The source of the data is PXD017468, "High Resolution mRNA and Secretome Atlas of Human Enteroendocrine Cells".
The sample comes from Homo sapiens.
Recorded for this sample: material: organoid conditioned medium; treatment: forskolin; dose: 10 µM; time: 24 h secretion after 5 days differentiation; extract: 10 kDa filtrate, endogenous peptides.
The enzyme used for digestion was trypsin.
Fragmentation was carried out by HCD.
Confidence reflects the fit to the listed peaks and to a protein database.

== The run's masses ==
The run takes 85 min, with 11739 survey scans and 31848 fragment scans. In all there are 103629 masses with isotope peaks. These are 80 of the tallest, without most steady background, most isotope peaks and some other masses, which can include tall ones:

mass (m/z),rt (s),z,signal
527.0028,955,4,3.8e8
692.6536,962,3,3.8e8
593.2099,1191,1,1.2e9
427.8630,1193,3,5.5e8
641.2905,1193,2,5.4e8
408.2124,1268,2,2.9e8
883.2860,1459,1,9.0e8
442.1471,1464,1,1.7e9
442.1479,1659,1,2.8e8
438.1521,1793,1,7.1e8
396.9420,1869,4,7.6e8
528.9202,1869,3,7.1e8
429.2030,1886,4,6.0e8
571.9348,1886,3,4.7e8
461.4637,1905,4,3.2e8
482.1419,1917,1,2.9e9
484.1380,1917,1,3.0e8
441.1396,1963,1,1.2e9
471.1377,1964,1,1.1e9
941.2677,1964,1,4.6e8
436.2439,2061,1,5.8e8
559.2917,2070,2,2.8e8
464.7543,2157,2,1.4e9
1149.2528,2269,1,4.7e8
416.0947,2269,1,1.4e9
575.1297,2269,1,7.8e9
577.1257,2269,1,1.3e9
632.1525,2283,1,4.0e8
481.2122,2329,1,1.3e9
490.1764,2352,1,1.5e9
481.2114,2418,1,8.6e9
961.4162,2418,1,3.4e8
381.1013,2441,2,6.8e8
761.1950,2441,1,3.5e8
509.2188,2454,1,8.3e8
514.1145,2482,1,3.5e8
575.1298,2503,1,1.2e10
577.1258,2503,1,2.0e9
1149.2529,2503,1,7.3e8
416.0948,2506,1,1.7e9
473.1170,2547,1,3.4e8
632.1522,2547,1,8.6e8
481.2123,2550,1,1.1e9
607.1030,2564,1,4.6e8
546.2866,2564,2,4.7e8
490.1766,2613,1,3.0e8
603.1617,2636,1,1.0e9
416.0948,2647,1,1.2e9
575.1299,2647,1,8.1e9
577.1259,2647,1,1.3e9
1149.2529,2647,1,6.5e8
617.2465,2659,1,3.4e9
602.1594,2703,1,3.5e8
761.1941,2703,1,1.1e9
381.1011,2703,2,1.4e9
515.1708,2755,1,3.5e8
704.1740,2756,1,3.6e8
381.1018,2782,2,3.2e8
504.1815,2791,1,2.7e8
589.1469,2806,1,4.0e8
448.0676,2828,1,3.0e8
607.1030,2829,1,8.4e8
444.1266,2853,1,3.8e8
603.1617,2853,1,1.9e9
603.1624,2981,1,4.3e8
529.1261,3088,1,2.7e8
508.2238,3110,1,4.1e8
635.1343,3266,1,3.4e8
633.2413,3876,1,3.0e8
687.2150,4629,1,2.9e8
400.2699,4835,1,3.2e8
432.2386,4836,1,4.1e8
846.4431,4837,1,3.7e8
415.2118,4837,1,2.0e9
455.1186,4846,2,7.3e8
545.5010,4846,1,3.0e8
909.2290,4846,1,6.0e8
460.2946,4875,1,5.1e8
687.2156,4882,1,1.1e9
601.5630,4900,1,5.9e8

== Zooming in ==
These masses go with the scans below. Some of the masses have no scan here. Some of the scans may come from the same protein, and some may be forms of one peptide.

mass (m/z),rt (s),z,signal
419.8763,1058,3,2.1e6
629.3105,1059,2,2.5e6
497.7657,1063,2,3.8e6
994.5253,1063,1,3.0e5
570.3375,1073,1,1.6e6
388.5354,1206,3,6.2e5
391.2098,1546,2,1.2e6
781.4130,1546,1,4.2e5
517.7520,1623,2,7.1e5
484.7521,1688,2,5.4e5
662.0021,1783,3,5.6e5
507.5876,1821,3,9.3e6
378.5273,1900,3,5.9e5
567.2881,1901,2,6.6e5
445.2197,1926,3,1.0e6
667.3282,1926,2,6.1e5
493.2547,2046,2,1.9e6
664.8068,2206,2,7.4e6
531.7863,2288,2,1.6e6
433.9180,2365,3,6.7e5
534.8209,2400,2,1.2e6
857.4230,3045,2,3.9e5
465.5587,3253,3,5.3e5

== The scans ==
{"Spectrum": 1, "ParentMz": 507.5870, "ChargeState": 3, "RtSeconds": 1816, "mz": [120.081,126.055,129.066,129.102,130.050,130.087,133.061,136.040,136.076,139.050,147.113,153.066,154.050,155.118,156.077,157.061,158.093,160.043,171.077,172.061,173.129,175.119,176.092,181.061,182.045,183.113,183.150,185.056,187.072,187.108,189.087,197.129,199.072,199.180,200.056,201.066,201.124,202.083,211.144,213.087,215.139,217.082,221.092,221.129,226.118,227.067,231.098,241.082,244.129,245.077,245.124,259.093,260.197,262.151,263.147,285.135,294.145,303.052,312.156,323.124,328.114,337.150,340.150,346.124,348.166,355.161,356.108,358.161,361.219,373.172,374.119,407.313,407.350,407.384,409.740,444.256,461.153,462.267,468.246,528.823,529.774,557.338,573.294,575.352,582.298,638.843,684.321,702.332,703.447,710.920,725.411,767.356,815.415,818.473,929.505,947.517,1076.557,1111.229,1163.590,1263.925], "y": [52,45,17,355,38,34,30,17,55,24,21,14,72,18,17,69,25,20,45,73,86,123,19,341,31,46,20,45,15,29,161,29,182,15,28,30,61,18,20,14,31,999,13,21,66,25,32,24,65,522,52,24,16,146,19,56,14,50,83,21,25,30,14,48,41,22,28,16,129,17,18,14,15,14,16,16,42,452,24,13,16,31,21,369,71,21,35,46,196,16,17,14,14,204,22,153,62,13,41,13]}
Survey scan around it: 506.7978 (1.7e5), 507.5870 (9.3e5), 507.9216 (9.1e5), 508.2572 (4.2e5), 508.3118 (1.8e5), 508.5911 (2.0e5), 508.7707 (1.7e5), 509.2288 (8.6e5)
Best match: DELSEEDKLTVSR [near certain, 99%]
Peaks accounted for: 158.093: y1-NH3, 173.129: internal LS-CO, 175.119: y1, 183.113: internal LS-H2O, 187.108: internal VS, 197.129: internal LT-H2O, 201.124: internal LS, 215.139: internal LT, 217.082: a2, 227.067: b2-H2O, 231.098: internal EE-CO, 241.082: internal EE-H2O, 244.129: internal DK, 245.077: b2, 245.124: y2-NH3, 259.093: internal EE, 262.151: y2, 328.114: internal SEE-H2O, 340.150: b3-H2O, 346.124: internal SEE, 355.161: internal EDK-H2O, 356.108: internal EED-H2O, 358.161: b3, 361.219: y3, 373.172: internal EDK, 374.119: internal EED, 409.740: y7 2+, 444.256: y4-H2O, 461.153: internal SEED, 462.267: y4, 529.774: y9-H2O 2+, 557.338: y5-H2O, 573.294: y10-H2O 2+, 575.352: y5, 582.298: y10 2+, 638.843: y11 2+, 703.447: y6, 818.473: y7, 929.505: y8-H2O, 947.517: y8, 1076.557: y9, 1163.590: y10

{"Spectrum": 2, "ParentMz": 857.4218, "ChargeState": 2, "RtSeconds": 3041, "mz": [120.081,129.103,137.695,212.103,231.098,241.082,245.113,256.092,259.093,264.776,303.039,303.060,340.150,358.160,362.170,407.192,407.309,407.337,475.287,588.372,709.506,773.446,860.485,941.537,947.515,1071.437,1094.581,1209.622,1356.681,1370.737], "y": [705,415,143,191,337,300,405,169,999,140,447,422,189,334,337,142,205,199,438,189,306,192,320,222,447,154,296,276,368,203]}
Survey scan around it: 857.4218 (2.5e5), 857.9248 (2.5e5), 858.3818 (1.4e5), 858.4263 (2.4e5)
Best match: EEVFDFSSGQITQVK [near certain, 99%]
Peaks accounted for: 120.081: imm. F, 129.103: y1-H2O, 231.098: a2, 241.082: b2-H2O, 259.093: b2, 340.150: b3-H2O, 358.160: b3, 362.170: internal VFD, 475.287: y4, 588.372: y5, 773.446: y7, 860.485: y8, 947.515: y9, 1094.581: y10, 1356.681: y12

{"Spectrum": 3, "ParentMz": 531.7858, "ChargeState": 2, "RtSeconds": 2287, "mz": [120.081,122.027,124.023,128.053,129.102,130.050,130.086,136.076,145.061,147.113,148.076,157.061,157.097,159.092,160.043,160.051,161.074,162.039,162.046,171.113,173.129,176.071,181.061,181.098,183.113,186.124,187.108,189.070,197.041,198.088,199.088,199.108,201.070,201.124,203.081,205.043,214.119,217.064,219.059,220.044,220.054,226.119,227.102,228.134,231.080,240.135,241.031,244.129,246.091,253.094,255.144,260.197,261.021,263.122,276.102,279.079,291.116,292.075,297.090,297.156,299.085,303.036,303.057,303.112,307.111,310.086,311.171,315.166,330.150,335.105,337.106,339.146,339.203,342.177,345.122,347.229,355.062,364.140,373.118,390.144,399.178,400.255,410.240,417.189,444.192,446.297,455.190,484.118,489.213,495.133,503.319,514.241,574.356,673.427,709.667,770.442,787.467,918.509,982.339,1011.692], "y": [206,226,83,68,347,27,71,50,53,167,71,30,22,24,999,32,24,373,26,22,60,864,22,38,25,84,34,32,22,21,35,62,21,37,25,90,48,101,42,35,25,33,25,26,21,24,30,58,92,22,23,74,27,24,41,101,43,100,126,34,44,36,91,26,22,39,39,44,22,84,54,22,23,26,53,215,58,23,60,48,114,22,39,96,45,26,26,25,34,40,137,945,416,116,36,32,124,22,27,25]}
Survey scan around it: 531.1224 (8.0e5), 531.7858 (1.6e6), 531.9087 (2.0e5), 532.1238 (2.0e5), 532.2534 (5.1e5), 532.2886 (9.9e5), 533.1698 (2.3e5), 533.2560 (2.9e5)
Best match: M(+15.99)QNVINTVK [very likely, 90%]
Peaks accounted for: 129.102: y1-H2O, 130.086: y1-NH3, 147.113: y1, 276.102: b2, 347.229: y3, 373.118: b3-NH3, 390.144: b3, 489.213: b4, 574.356: y5, 673.427: y6, 770.442: y7-NH3, 787.467: y7

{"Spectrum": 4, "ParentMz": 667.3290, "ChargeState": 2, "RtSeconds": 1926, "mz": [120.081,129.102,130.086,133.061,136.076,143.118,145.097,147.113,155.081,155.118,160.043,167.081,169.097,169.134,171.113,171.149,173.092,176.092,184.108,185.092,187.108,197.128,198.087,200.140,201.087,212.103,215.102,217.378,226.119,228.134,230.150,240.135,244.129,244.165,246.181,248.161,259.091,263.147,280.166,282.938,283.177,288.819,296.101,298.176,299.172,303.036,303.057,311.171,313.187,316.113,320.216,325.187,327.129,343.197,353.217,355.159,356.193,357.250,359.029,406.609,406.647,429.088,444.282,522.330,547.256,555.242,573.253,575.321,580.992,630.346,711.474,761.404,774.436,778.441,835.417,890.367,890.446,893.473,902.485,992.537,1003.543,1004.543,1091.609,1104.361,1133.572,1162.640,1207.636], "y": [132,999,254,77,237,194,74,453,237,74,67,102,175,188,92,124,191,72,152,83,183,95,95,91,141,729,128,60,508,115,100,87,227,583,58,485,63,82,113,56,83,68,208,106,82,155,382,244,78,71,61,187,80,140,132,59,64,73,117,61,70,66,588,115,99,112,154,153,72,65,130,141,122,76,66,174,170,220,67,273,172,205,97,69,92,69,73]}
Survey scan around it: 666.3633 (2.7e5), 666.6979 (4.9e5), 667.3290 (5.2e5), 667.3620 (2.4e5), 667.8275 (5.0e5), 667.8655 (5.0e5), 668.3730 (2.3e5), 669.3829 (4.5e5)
Best match: AEDKEWMPVTK [near certain, 99%]
Peaks accounted for: 129.102: y1-H2O, 130.086: y1-NH3, 147.113: y1, 173.092: a2, 201.087: b2, 230.150: y2-H2O, 248.161: y2, 280.166: internal PVT-H2O, 298.176: internal PVT, 316.113: b3, 444.282: y4, 555.242: b5-H2O, 573.253: b5, 575.321: y5, 761.404: y6, 890.367: b7, 890.446: y7, 1133.572: y9

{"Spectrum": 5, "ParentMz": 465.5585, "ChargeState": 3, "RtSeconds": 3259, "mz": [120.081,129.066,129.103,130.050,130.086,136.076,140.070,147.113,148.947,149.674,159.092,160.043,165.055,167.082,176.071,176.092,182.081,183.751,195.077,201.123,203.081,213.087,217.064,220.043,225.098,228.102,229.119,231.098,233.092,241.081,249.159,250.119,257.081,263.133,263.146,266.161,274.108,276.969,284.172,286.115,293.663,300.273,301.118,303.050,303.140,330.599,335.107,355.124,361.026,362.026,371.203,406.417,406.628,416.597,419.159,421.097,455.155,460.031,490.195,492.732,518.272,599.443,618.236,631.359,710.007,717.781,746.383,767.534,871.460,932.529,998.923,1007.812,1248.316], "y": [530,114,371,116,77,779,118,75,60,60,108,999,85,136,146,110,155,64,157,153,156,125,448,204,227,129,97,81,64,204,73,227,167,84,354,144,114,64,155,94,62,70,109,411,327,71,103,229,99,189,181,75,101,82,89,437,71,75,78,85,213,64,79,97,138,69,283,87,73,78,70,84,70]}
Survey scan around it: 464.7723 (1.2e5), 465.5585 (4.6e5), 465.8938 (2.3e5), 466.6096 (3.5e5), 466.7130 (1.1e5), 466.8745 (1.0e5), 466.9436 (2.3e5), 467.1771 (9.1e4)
Best match: EENYLDLFSHK [near certain, 99%]
Peaks accounted for: 120.081: imm. F, 129.103: y1-H2O, 130.086: y1-NH3, 136.076: imm. Y, 147.113: y1, 231.098: a2, 241.081: b2-H2O, 266.161: y2-H2O, 284.172: y2, 355.124: b3-H2O, 371.203: y3, 518.272: y4, 631.359: y5, 746.383: y6

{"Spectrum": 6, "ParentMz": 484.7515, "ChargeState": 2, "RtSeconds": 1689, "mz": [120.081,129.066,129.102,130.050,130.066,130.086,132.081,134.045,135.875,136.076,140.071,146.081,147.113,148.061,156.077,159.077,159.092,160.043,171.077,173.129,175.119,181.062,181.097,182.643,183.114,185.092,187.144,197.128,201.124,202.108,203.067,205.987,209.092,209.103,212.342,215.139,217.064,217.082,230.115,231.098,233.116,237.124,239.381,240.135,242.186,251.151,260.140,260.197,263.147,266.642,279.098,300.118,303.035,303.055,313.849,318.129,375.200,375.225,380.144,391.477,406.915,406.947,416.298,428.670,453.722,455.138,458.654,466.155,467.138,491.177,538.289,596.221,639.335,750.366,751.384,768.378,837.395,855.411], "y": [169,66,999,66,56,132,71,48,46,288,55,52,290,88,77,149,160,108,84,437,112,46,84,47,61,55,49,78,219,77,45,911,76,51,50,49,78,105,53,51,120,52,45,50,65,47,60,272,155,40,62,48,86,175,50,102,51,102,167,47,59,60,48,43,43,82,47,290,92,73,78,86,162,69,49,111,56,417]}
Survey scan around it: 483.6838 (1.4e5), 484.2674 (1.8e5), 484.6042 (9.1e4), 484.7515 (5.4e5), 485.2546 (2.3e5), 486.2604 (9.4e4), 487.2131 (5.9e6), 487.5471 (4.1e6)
Best match: ISETYDLK [near certain, 99%]
Peaks accounted for: 129.102: y1-H2O, 130.086: y1-NH3, 136.076: imm. Y, 147.113: y1, 173.129: a2, 183.114: b2-H2O, 201.124: b2, 242.186: y2-H2O, 260.197: y2, 300.118: internal SET-H2O, 318.129: internal SET, 375.225: y3, 380.144: internal TYD, 538.289: y4, 639.335: y5, 750.366: y6-H2O, 768.378: y6, 837.395: y7-H2O, 855.411: y7

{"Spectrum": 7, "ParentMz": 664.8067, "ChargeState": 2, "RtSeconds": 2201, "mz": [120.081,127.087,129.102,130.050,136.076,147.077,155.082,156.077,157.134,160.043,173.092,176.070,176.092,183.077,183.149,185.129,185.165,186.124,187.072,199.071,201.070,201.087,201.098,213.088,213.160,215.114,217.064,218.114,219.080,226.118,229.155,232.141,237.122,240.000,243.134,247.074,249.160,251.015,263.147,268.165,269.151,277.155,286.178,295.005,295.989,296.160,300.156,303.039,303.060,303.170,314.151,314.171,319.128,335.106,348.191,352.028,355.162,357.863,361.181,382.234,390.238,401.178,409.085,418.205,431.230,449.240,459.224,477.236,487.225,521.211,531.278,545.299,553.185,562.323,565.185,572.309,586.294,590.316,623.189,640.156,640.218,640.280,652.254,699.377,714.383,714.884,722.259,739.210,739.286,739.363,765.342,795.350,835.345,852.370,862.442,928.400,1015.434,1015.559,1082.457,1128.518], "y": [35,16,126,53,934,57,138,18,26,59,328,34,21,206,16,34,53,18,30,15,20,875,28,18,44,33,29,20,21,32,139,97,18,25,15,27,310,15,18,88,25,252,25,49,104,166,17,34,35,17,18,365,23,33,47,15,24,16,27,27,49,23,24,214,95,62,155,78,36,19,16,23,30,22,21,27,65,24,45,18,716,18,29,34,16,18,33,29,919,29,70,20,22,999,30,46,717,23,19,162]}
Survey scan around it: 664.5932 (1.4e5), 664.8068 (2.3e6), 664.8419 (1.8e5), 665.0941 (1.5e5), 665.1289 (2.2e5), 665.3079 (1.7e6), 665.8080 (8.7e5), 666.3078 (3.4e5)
Best match: IEAYM(+15.99)DTLQTQ [likely, 65%]
Peaks accounted for: 130.050: y1-NH3, 136.076: imm. Y, 147.077: y1, 173.092: internal EA-CO, 183.077: internal EA-H2O, 201.087: internal EA, 243.134: b2, 286.178: a3, 296.160: b3-H2O, 314.171: b3, 449.240: a4, 459.224: b4-H2O, 477.236: b4, 572.309: y5-H2O, 590.316: y5, 739.286: b6, 835.345: y7-NH3, 852.370: y7, 1015.434: y8

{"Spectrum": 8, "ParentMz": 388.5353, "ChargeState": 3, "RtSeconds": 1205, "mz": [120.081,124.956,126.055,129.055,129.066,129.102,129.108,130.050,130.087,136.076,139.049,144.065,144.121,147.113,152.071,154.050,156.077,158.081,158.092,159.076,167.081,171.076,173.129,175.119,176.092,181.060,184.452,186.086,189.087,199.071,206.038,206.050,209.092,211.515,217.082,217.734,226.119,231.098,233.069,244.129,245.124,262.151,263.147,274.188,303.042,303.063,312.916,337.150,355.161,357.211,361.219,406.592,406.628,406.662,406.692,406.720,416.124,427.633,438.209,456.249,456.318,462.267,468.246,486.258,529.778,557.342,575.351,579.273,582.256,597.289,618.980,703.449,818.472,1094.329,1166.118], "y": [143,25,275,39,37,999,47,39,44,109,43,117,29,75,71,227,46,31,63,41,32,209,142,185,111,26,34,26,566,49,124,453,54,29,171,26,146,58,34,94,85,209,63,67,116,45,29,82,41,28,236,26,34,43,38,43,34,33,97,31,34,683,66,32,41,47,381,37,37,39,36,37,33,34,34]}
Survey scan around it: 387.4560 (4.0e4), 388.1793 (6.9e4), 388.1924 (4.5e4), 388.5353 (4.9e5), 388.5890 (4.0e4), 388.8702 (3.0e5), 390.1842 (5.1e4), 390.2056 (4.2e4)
Compared with scan 1, this peptide measures about 357.16 Da lighter. The peaks in common include that scan's y1, y2, y3, y4, y5, y6 and y7.
Best match: SEEDKLTVSR [near certain, 99%]
Peaks accounted for: 158.092: y1-NH3, 175.119: y1, 189.087: a2, 199.071: b2-H2O, 217.082: b2, 245.124: y2-NH3, 262.151: y2, 357.211: internal DKL, 361.219: y3, 462.267: y4, 486.258: internal EDKL, 529.778: y9-H2O 2+, 557.342: y5-H2O, 575.351: y5, 703.449: y6, 818.472: y7

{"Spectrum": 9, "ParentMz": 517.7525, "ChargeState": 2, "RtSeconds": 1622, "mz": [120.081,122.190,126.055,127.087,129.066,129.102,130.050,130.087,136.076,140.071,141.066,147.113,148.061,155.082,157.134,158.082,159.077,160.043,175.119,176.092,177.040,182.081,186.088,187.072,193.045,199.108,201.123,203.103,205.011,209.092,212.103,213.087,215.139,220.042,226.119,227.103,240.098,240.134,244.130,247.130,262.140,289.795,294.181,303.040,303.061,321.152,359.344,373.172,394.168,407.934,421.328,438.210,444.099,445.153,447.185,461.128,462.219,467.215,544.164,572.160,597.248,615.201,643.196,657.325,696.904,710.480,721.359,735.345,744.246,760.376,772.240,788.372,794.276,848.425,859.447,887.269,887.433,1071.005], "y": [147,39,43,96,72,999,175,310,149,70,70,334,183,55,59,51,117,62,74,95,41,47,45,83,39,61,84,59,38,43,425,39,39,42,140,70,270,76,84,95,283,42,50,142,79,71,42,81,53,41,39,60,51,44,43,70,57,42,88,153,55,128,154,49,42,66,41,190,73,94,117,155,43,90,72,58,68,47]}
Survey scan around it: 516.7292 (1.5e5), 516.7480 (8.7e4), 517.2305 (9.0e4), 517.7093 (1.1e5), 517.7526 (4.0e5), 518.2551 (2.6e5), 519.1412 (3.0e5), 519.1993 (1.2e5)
Best match: DAINRSMVE [near certain, 98%]
Peaks accounted for: 130.050: y1-H2O, 148.061: y1, 159.077: a2, 187.072: b2, 247.130: y2, 447.185: y4-H2O, 657.325: b6, 735.345: y6, 760.376: a7, 788.372: b7, 848.425: y7, 859.447: a8, 887.433: b8

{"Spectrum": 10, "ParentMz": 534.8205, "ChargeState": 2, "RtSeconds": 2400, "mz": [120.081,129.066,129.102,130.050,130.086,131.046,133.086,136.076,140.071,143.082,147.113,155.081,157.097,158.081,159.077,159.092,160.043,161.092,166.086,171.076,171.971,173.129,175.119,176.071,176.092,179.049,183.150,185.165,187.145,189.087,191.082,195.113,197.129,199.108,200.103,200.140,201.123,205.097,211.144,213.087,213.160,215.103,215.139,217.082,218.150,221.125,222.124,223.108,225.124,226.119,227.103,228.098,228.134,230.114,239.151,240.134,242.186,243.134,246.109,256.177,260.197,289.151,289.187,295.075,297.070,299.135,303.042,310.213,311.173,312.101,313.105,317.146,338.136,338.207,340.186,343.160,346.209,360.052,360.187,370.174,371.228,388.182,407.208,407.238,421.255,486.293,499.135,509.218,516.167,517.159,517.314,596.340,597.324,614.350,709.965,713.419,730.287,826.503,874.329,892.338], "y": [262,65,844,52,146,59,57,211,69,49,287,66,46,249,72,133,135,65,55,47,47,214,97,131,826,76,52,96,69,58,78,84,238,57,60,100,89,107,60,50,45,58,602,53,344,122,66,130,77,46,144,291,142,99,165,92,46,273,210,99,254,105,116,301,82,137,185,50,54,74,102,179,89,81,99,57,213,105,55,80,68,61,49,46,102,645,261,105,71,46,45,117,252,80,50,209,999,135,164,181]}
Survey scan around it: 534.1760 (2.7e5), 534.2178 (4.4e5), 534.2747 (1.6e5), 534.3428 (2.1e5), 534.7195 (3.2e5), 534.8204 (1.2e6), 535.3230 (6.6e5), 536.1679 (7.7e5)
Best match: ELIVQPELK [near certain, 99%]
Peaks accounted for: 129.102: y1-H2O, 130.086: y1-NH3, 147.113: y1, 215.139: a2, 225.124: b2-H2O, 242.186: y2-H2O, 243.134: b2, 260.197: y2, 338.207: b3-H2O, 340.186: internal PEL, 371.228: y3-H2O, 486.293: y4, 596.340: y5-H2O, 597.324: y5-NH3, 614.350: y5, 713.419: y6, 826.503: y7

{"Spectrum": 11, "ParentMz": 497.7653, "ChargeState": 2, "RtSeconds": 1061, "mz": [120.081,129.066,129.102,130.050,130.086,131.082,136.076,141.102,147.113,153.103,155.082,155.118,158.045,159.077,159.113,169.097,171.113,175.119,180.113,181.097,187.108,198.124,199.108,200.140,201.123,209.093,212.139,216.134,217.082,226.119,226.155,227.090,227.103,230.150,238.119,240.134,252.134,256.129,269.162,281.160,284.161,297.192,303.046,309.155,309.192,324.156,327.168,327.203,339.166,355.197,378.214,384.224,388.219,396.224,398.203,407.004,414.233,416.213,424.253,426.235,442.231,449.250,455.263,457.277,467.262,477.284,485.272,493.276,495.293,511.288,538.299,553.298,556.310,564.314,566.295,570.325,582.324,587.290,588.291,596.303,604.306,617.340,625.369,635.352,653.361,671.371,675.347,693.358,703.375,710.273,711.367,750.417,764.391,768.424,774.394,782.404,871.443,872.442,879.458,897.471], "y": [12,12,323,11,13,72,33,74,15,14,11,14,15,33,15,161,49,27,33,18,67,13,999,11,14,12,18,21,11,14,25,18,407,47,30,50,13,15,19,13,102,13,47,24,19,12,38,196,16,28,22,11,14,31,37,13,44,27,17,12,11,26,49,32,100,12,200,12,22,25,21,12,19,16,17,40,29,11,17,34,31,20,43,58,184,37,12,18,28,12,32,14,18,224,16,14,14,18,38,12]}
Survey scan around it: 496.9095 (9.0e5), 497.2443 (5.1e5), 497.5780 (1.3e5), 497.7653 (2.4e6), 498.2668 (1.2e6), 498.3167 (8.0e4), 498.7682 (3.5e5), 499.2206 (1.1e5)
Best match: PEPTKSAPAP [near certain, 99%]
Peaks accounted for: 131.082: internal SA-CO, 159.077: internal SA, 169.097: y2-H2O, 187.108: y2, 198.124: internal KS-H2O, 199.108: a2, 209.093: b2-H2O, 212.139: internal TK-H2O, 216.134: internal KS, 227.103: b2, 230.150: internal TK, 238.119: internal SAP-H2O, 240.134: internal APA, 256.129: internal SAP, 284.161: y3, 309.192: internal PTK-H2O, 324.156: b3, 327.168: internal SAPA, 327.203: internal PTK, 355.197: y4, 384.224: internal KSAP, 388.219: internal TKSA, 414.233: internal PTKS, 442.231: y5, 485.272: internal PTKSA, 553.298: b5, 570.325: y6, 582.324: internal PTKSAP, 653.361: y7-H2O, 671.371: y7, 693.358: b7-H2O, 711.367: b7, 750.417: y8-H2O, 768.424: y8, 879.458: b9, 897.471: y9

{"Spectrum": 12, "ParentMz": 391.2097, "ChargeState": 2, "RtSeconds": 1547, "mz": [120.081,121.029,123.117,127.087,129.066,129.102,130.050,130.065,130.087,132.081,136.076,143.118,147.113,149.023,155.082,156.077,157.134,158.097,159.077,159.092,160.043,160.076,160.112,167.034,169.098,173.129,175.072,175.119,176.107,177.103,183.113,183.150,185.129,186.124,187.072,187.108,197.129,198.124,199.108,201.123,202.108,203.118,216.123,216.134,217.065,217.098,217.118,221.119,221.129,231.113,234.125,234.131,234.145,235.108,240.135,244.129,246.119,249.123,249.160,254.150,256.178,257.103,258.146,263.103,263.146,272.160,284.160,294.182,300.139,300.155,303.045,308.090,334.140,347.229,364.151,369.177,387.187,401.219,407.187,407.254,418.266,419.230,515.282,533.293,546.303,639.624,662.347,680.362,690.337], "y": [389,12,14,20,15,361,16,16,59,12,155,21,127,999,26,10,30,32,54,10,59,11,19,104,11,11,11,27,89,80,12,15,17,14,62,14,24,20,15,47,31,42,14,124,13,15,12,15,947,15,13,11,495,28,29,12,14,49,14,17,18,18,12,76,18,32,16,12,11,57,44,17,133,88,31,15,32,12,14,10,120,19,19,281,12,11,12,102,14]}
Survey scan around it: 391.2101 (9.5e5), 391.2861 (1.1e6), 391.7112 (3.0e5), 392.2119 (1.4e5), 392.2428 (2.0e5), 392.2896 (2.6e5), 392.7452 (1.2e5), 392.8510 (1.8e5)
Best match: TFDAISK [near certain, 99%]
Peaks accounted for: 120.081: imm. F, 129.102: y1-H2O, 130.087: y1-NH3, 147.113: y1, 157.134: internal AI-CO, 159.077: internal DA-CO, 185.129: internal AI, 187.072: internal DA, 201.123: y4-NH3 2+, 216.134: y2-H2O, 217.118: y2-NH3, 221.129: a2, 231.113: b2-H2O, 234.145: y2, 235.108: internal FD-CO, 249.123: b2, 254.150: internal AIS-H2O, 258.146: y5-H2O 2+, 263.103: internal FD, 272.160: internal AIS, 300.155: internal DAI, 334.140: internal FDA, 347.229: y3, 364.151: b3, 387.187: internal DAIS, 418.266: y4, 515.282: y5-H2O, 533.293: y5, 662.347: y6-H2O, 680.362: y6

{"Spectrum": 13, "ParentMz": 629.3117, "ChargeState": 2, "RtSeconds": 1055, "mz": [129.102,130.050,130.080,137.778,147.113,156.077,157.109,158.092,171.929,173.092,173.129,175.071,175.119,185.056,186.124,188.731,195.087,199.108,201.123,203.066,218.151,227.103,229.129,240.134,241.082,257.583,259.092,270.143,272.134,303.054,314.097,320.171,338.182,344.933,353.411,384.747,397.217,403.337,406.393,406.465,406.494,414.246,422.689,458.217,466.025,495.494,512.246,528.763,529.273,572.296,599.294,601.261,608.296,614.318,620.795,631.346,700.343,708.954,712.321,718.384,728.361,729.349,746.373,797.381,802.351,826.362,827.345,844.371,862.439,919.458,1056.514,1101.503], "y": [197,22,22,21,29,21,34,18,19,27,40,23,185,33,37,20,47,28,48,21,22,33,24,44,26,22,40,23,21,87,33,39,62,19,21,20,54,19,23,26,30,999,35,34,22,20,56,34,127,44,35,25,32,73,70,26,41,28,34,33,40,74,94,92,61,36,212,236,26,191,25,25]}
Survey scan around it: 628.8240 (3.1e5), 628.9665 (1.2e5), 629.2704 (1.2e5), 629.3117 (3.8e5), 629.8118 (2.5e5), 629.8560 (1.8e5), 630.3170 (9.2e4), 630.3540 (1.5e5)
Best match: (+42.01)-MQRRDDPAAR [near certain, 99%]
Peaks accounted for: 157.109: y1-H2O, 158.092: y1-NH3, 175.119: y1, 229.129: y2-NH3, 240.134: internal PAA, 272.134: internal RD, 397.217: y4-NH3, 414.246: y4, 422.689: b6 2+, 458.217: b3, 512.246: y5-NH3, 529.273: y5, 614.318: b4, 620.795: p-NH3 2+, 712.321: b5-NH3, 729.349: b5, 826.362: b6-H2O, 827.345: b6-NH3, 844.371: b6

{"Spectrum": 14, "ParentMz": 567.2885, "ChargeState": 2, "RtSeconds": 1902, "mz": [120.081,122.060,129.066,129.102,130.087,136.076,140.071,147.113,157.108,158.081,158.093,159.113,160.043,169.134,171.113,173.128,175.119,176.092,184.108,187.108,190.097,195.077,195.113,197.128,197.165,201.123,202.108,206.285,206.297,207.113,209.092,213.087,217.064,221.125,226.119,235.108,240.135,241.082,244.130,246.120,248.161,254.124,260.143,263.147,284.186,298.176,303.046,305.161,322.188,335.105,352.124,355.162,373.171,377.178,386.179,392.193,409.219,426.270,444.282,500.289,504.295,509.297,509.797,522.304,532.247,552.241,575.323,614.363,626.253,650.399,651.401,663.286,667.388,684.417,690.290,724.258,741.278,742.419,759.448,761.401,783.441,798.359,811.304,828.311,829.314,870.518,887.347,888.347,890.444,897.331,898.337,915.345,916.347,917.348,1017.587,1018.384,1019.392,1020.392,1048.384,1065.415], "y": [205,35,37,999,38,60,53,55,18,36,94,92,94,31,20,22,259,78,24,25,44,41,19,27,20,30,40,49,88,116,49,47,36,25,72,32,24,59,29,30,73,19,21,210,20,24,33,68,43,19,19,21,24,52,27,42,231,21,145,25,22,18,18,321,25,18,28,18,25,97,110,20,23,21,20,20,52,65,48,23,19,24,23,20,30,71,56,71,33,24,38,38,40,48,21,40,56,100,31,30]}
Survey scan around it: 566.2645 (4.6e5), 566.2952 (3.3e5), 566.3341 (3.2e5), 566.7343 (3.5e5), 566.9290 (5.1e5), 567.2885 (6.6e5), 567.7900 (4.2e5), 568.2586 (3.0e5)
Against scan 4, this peptide measures about 200.08 Da lighter. The peaks in common include that scan's y1, y2, y4, y5, y6 and y7. Shifted by that mass: that scan's b5 to 373.171 (b3 here), b7 to 690.290 (b5 here).
Best match: DKEWMPVTK [very likely, 90%]
Peaks accounted for: 129.102: y1-H2O, 130.087: y1-NH3, 147.113: y1, 226.119: b2-H2O, 244.130: b2, 248.161: y2, 355.162: b3-H2O, 373.171: b3, 426.270: y4-H2O, 444.282: y4, 575.323: y5, 690.290: b5, 761.401: y6, 890.444: y7

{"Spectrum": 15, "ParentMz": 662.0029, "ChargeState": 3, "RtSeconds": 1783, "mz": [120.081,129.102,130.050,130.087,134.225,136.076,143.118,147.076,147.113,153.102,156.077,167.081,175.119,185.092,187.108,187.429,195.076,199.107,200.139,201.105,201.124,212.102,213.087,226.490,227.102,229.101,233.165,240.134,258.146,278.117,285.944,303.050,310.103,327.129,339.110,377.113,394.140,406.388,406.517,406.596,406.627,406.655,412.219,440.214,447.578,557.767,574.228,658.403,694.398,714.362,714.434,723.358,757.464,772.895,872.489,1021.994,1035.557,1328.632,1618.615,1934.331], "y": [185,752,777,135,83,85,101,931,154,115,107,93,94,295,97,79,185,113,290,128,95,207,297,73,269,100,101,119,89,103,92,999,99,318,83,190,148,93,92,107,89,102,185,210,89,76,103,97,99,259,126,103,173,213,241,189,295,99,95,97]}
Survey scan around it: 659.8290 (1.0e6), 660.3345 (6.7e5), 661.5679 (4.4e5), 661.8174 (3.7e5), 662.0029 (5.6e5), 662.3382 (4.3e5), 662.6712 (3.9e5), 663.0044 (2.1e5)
Best match: DPNIVGSEHYDVARGVQK [near certain, 99%]
Peaks accounted for: 129.102: y1-H2O, 130.087: y1-NH3, 136.076: imm. Y, 147.113: y1, 185.092: a2, 195.076: b2-H2O, 213.087: b2, 258.146: y2-NH3, 310.103: b3-NH3, 327.129: b3, 412.219: a4, 440.214: b4, 658.403: y6, 714.362: y13-H2O 2+, 723.358: y13 2+, 757.464: y7, 772.895: y14 2+, 872.489: y8, 1035.557: y9

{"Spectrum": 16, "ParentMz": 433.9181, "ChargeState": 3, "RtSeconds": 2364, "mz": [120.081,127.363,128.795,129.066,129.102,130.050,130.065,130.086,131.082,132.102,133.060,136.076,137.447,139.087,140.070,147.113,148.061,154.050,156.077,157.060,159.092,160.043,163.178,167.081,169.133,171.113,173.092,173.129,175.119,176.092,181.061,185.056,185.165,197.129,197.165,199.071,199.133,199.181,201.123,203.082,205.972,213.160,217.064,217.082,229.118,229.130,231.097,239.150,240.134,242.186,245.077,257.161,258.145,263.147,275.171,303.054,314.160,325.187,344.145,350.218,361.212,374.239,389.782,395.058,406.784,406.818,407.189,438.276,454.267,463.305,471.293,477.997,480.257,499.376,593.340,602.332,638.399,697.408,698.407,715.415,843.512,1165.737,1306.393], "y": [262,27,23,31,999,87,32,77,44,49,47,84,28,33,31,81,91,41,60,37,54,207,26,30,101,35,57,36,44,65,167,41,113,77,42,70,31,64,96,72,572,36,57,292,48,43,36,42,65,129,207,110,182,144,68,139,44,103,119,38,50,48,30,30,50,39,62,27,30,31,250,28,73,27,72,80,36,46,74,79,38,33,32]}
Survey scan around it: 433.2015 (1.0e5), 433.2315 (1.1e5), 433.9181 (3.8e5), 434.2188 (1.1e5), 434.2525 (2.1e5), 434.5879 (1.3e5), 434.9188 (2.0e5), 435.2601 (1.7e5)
Best match: DEVLKIMPVQK [near certain, 99%]
Peaks accounted for: 129.102: y1-H2O, 130.086: y1-NH3, 147.113: y1, 217.082: a2, 245.077: b2, 257.161: y2-H2O, 258.145: y2-NH3, 275.171: y2, 325.187: internal PVQ, 344.145: b3, 374.239: y3, 454.267: y4-NH3, 471.293: y4, 602.332: y5, 698.407: b6, 715.415: y6, 843.512: y7

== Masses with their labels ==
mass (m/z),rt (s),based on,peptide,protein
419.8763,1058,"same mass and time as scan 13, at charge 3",(+42.01)-MQRRDDPAAR,KHDRBS1
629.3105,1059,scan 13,(+42.01)-MQRRDDPAAR,KHDRBS1
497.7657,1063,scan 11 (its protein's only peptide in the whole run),PEPTKSAPAP,H2BC5 (rests on one peptide)
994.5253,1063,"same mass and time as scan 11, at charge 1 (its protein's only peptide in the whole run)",PEPTKSAPAP,H2BC5 (rests on one peptide)
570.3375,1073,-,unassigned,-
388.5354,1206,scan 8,SEEDKLTVSR,ATP5F1B
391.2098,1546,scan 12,TFDAISK,RPS2
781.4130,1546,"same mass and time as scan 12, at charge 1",TFDAISK,RPS2
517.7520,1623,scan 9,DAINRSMVE,DSP
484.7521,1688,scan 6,ISETYDLK,"SERPINA1 of Bos taurus, a contaminant"
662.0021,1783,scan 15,DPNIVGSEHYDVARGVQK,ATP5F1B
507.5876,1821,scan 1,DELSEEDKLTVSR,ATP5F1B
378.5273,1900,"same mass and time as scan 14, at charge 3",DKEWMPVTK,RPS2
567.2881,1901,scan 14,DKEWMPVTK,RPS2
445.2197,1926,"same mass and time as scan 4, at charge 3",AEDKEWMPVTK,RPS2
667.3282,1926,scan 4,AEDKEWMPVTK,RPS2
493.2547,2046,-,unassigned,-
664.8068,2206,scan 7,IEAYM(+15.99)DTLQTQ (uncertain),"DSP, if the peptide is right"
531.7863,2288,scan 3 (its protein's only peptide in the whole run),M(+15.99)QNVINTVK,ATG3 (rests on one peptide)
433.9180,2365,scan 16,DEVLKIMPVQK,RPS2
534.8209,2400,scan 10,ELIVQPELK,DSP
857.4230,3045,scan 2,EEVFDFSSGQITQVK,XPO1
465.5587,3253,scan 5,EENYLDLFSHK,KHDRBS1

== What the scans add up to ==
- Scans 1, 8 and 15: 3 peptides of ATP synthase F(1) complex subunit beta, mitochondrial (ATP5F1B, P06576). These scans cover residues 409-426 and 444-456 of its 529 residues.
- Scans 4, 12, 14 and 16: 4 peptides of Small ribosomal subunit protein uS5 (RPS2, P15880). These scans cover residues 55-65, 104-114 and 240-246 of its 293 residues.
- Scans 5 and 13: 2 peptides of KH domain-containing, RNA-binding, signal transduction-associated protein 1 (KHDRBS1, Q07666). These scans cover residues 1-10 and 142-152 of its 443 residues.
- Scans 9 and 10: 2 peptides of Desmoplakin (DSP, P15924). These scans cover residues 86-94 and 2787-2795 of its 2871 residues. Scan 7 may belong here too.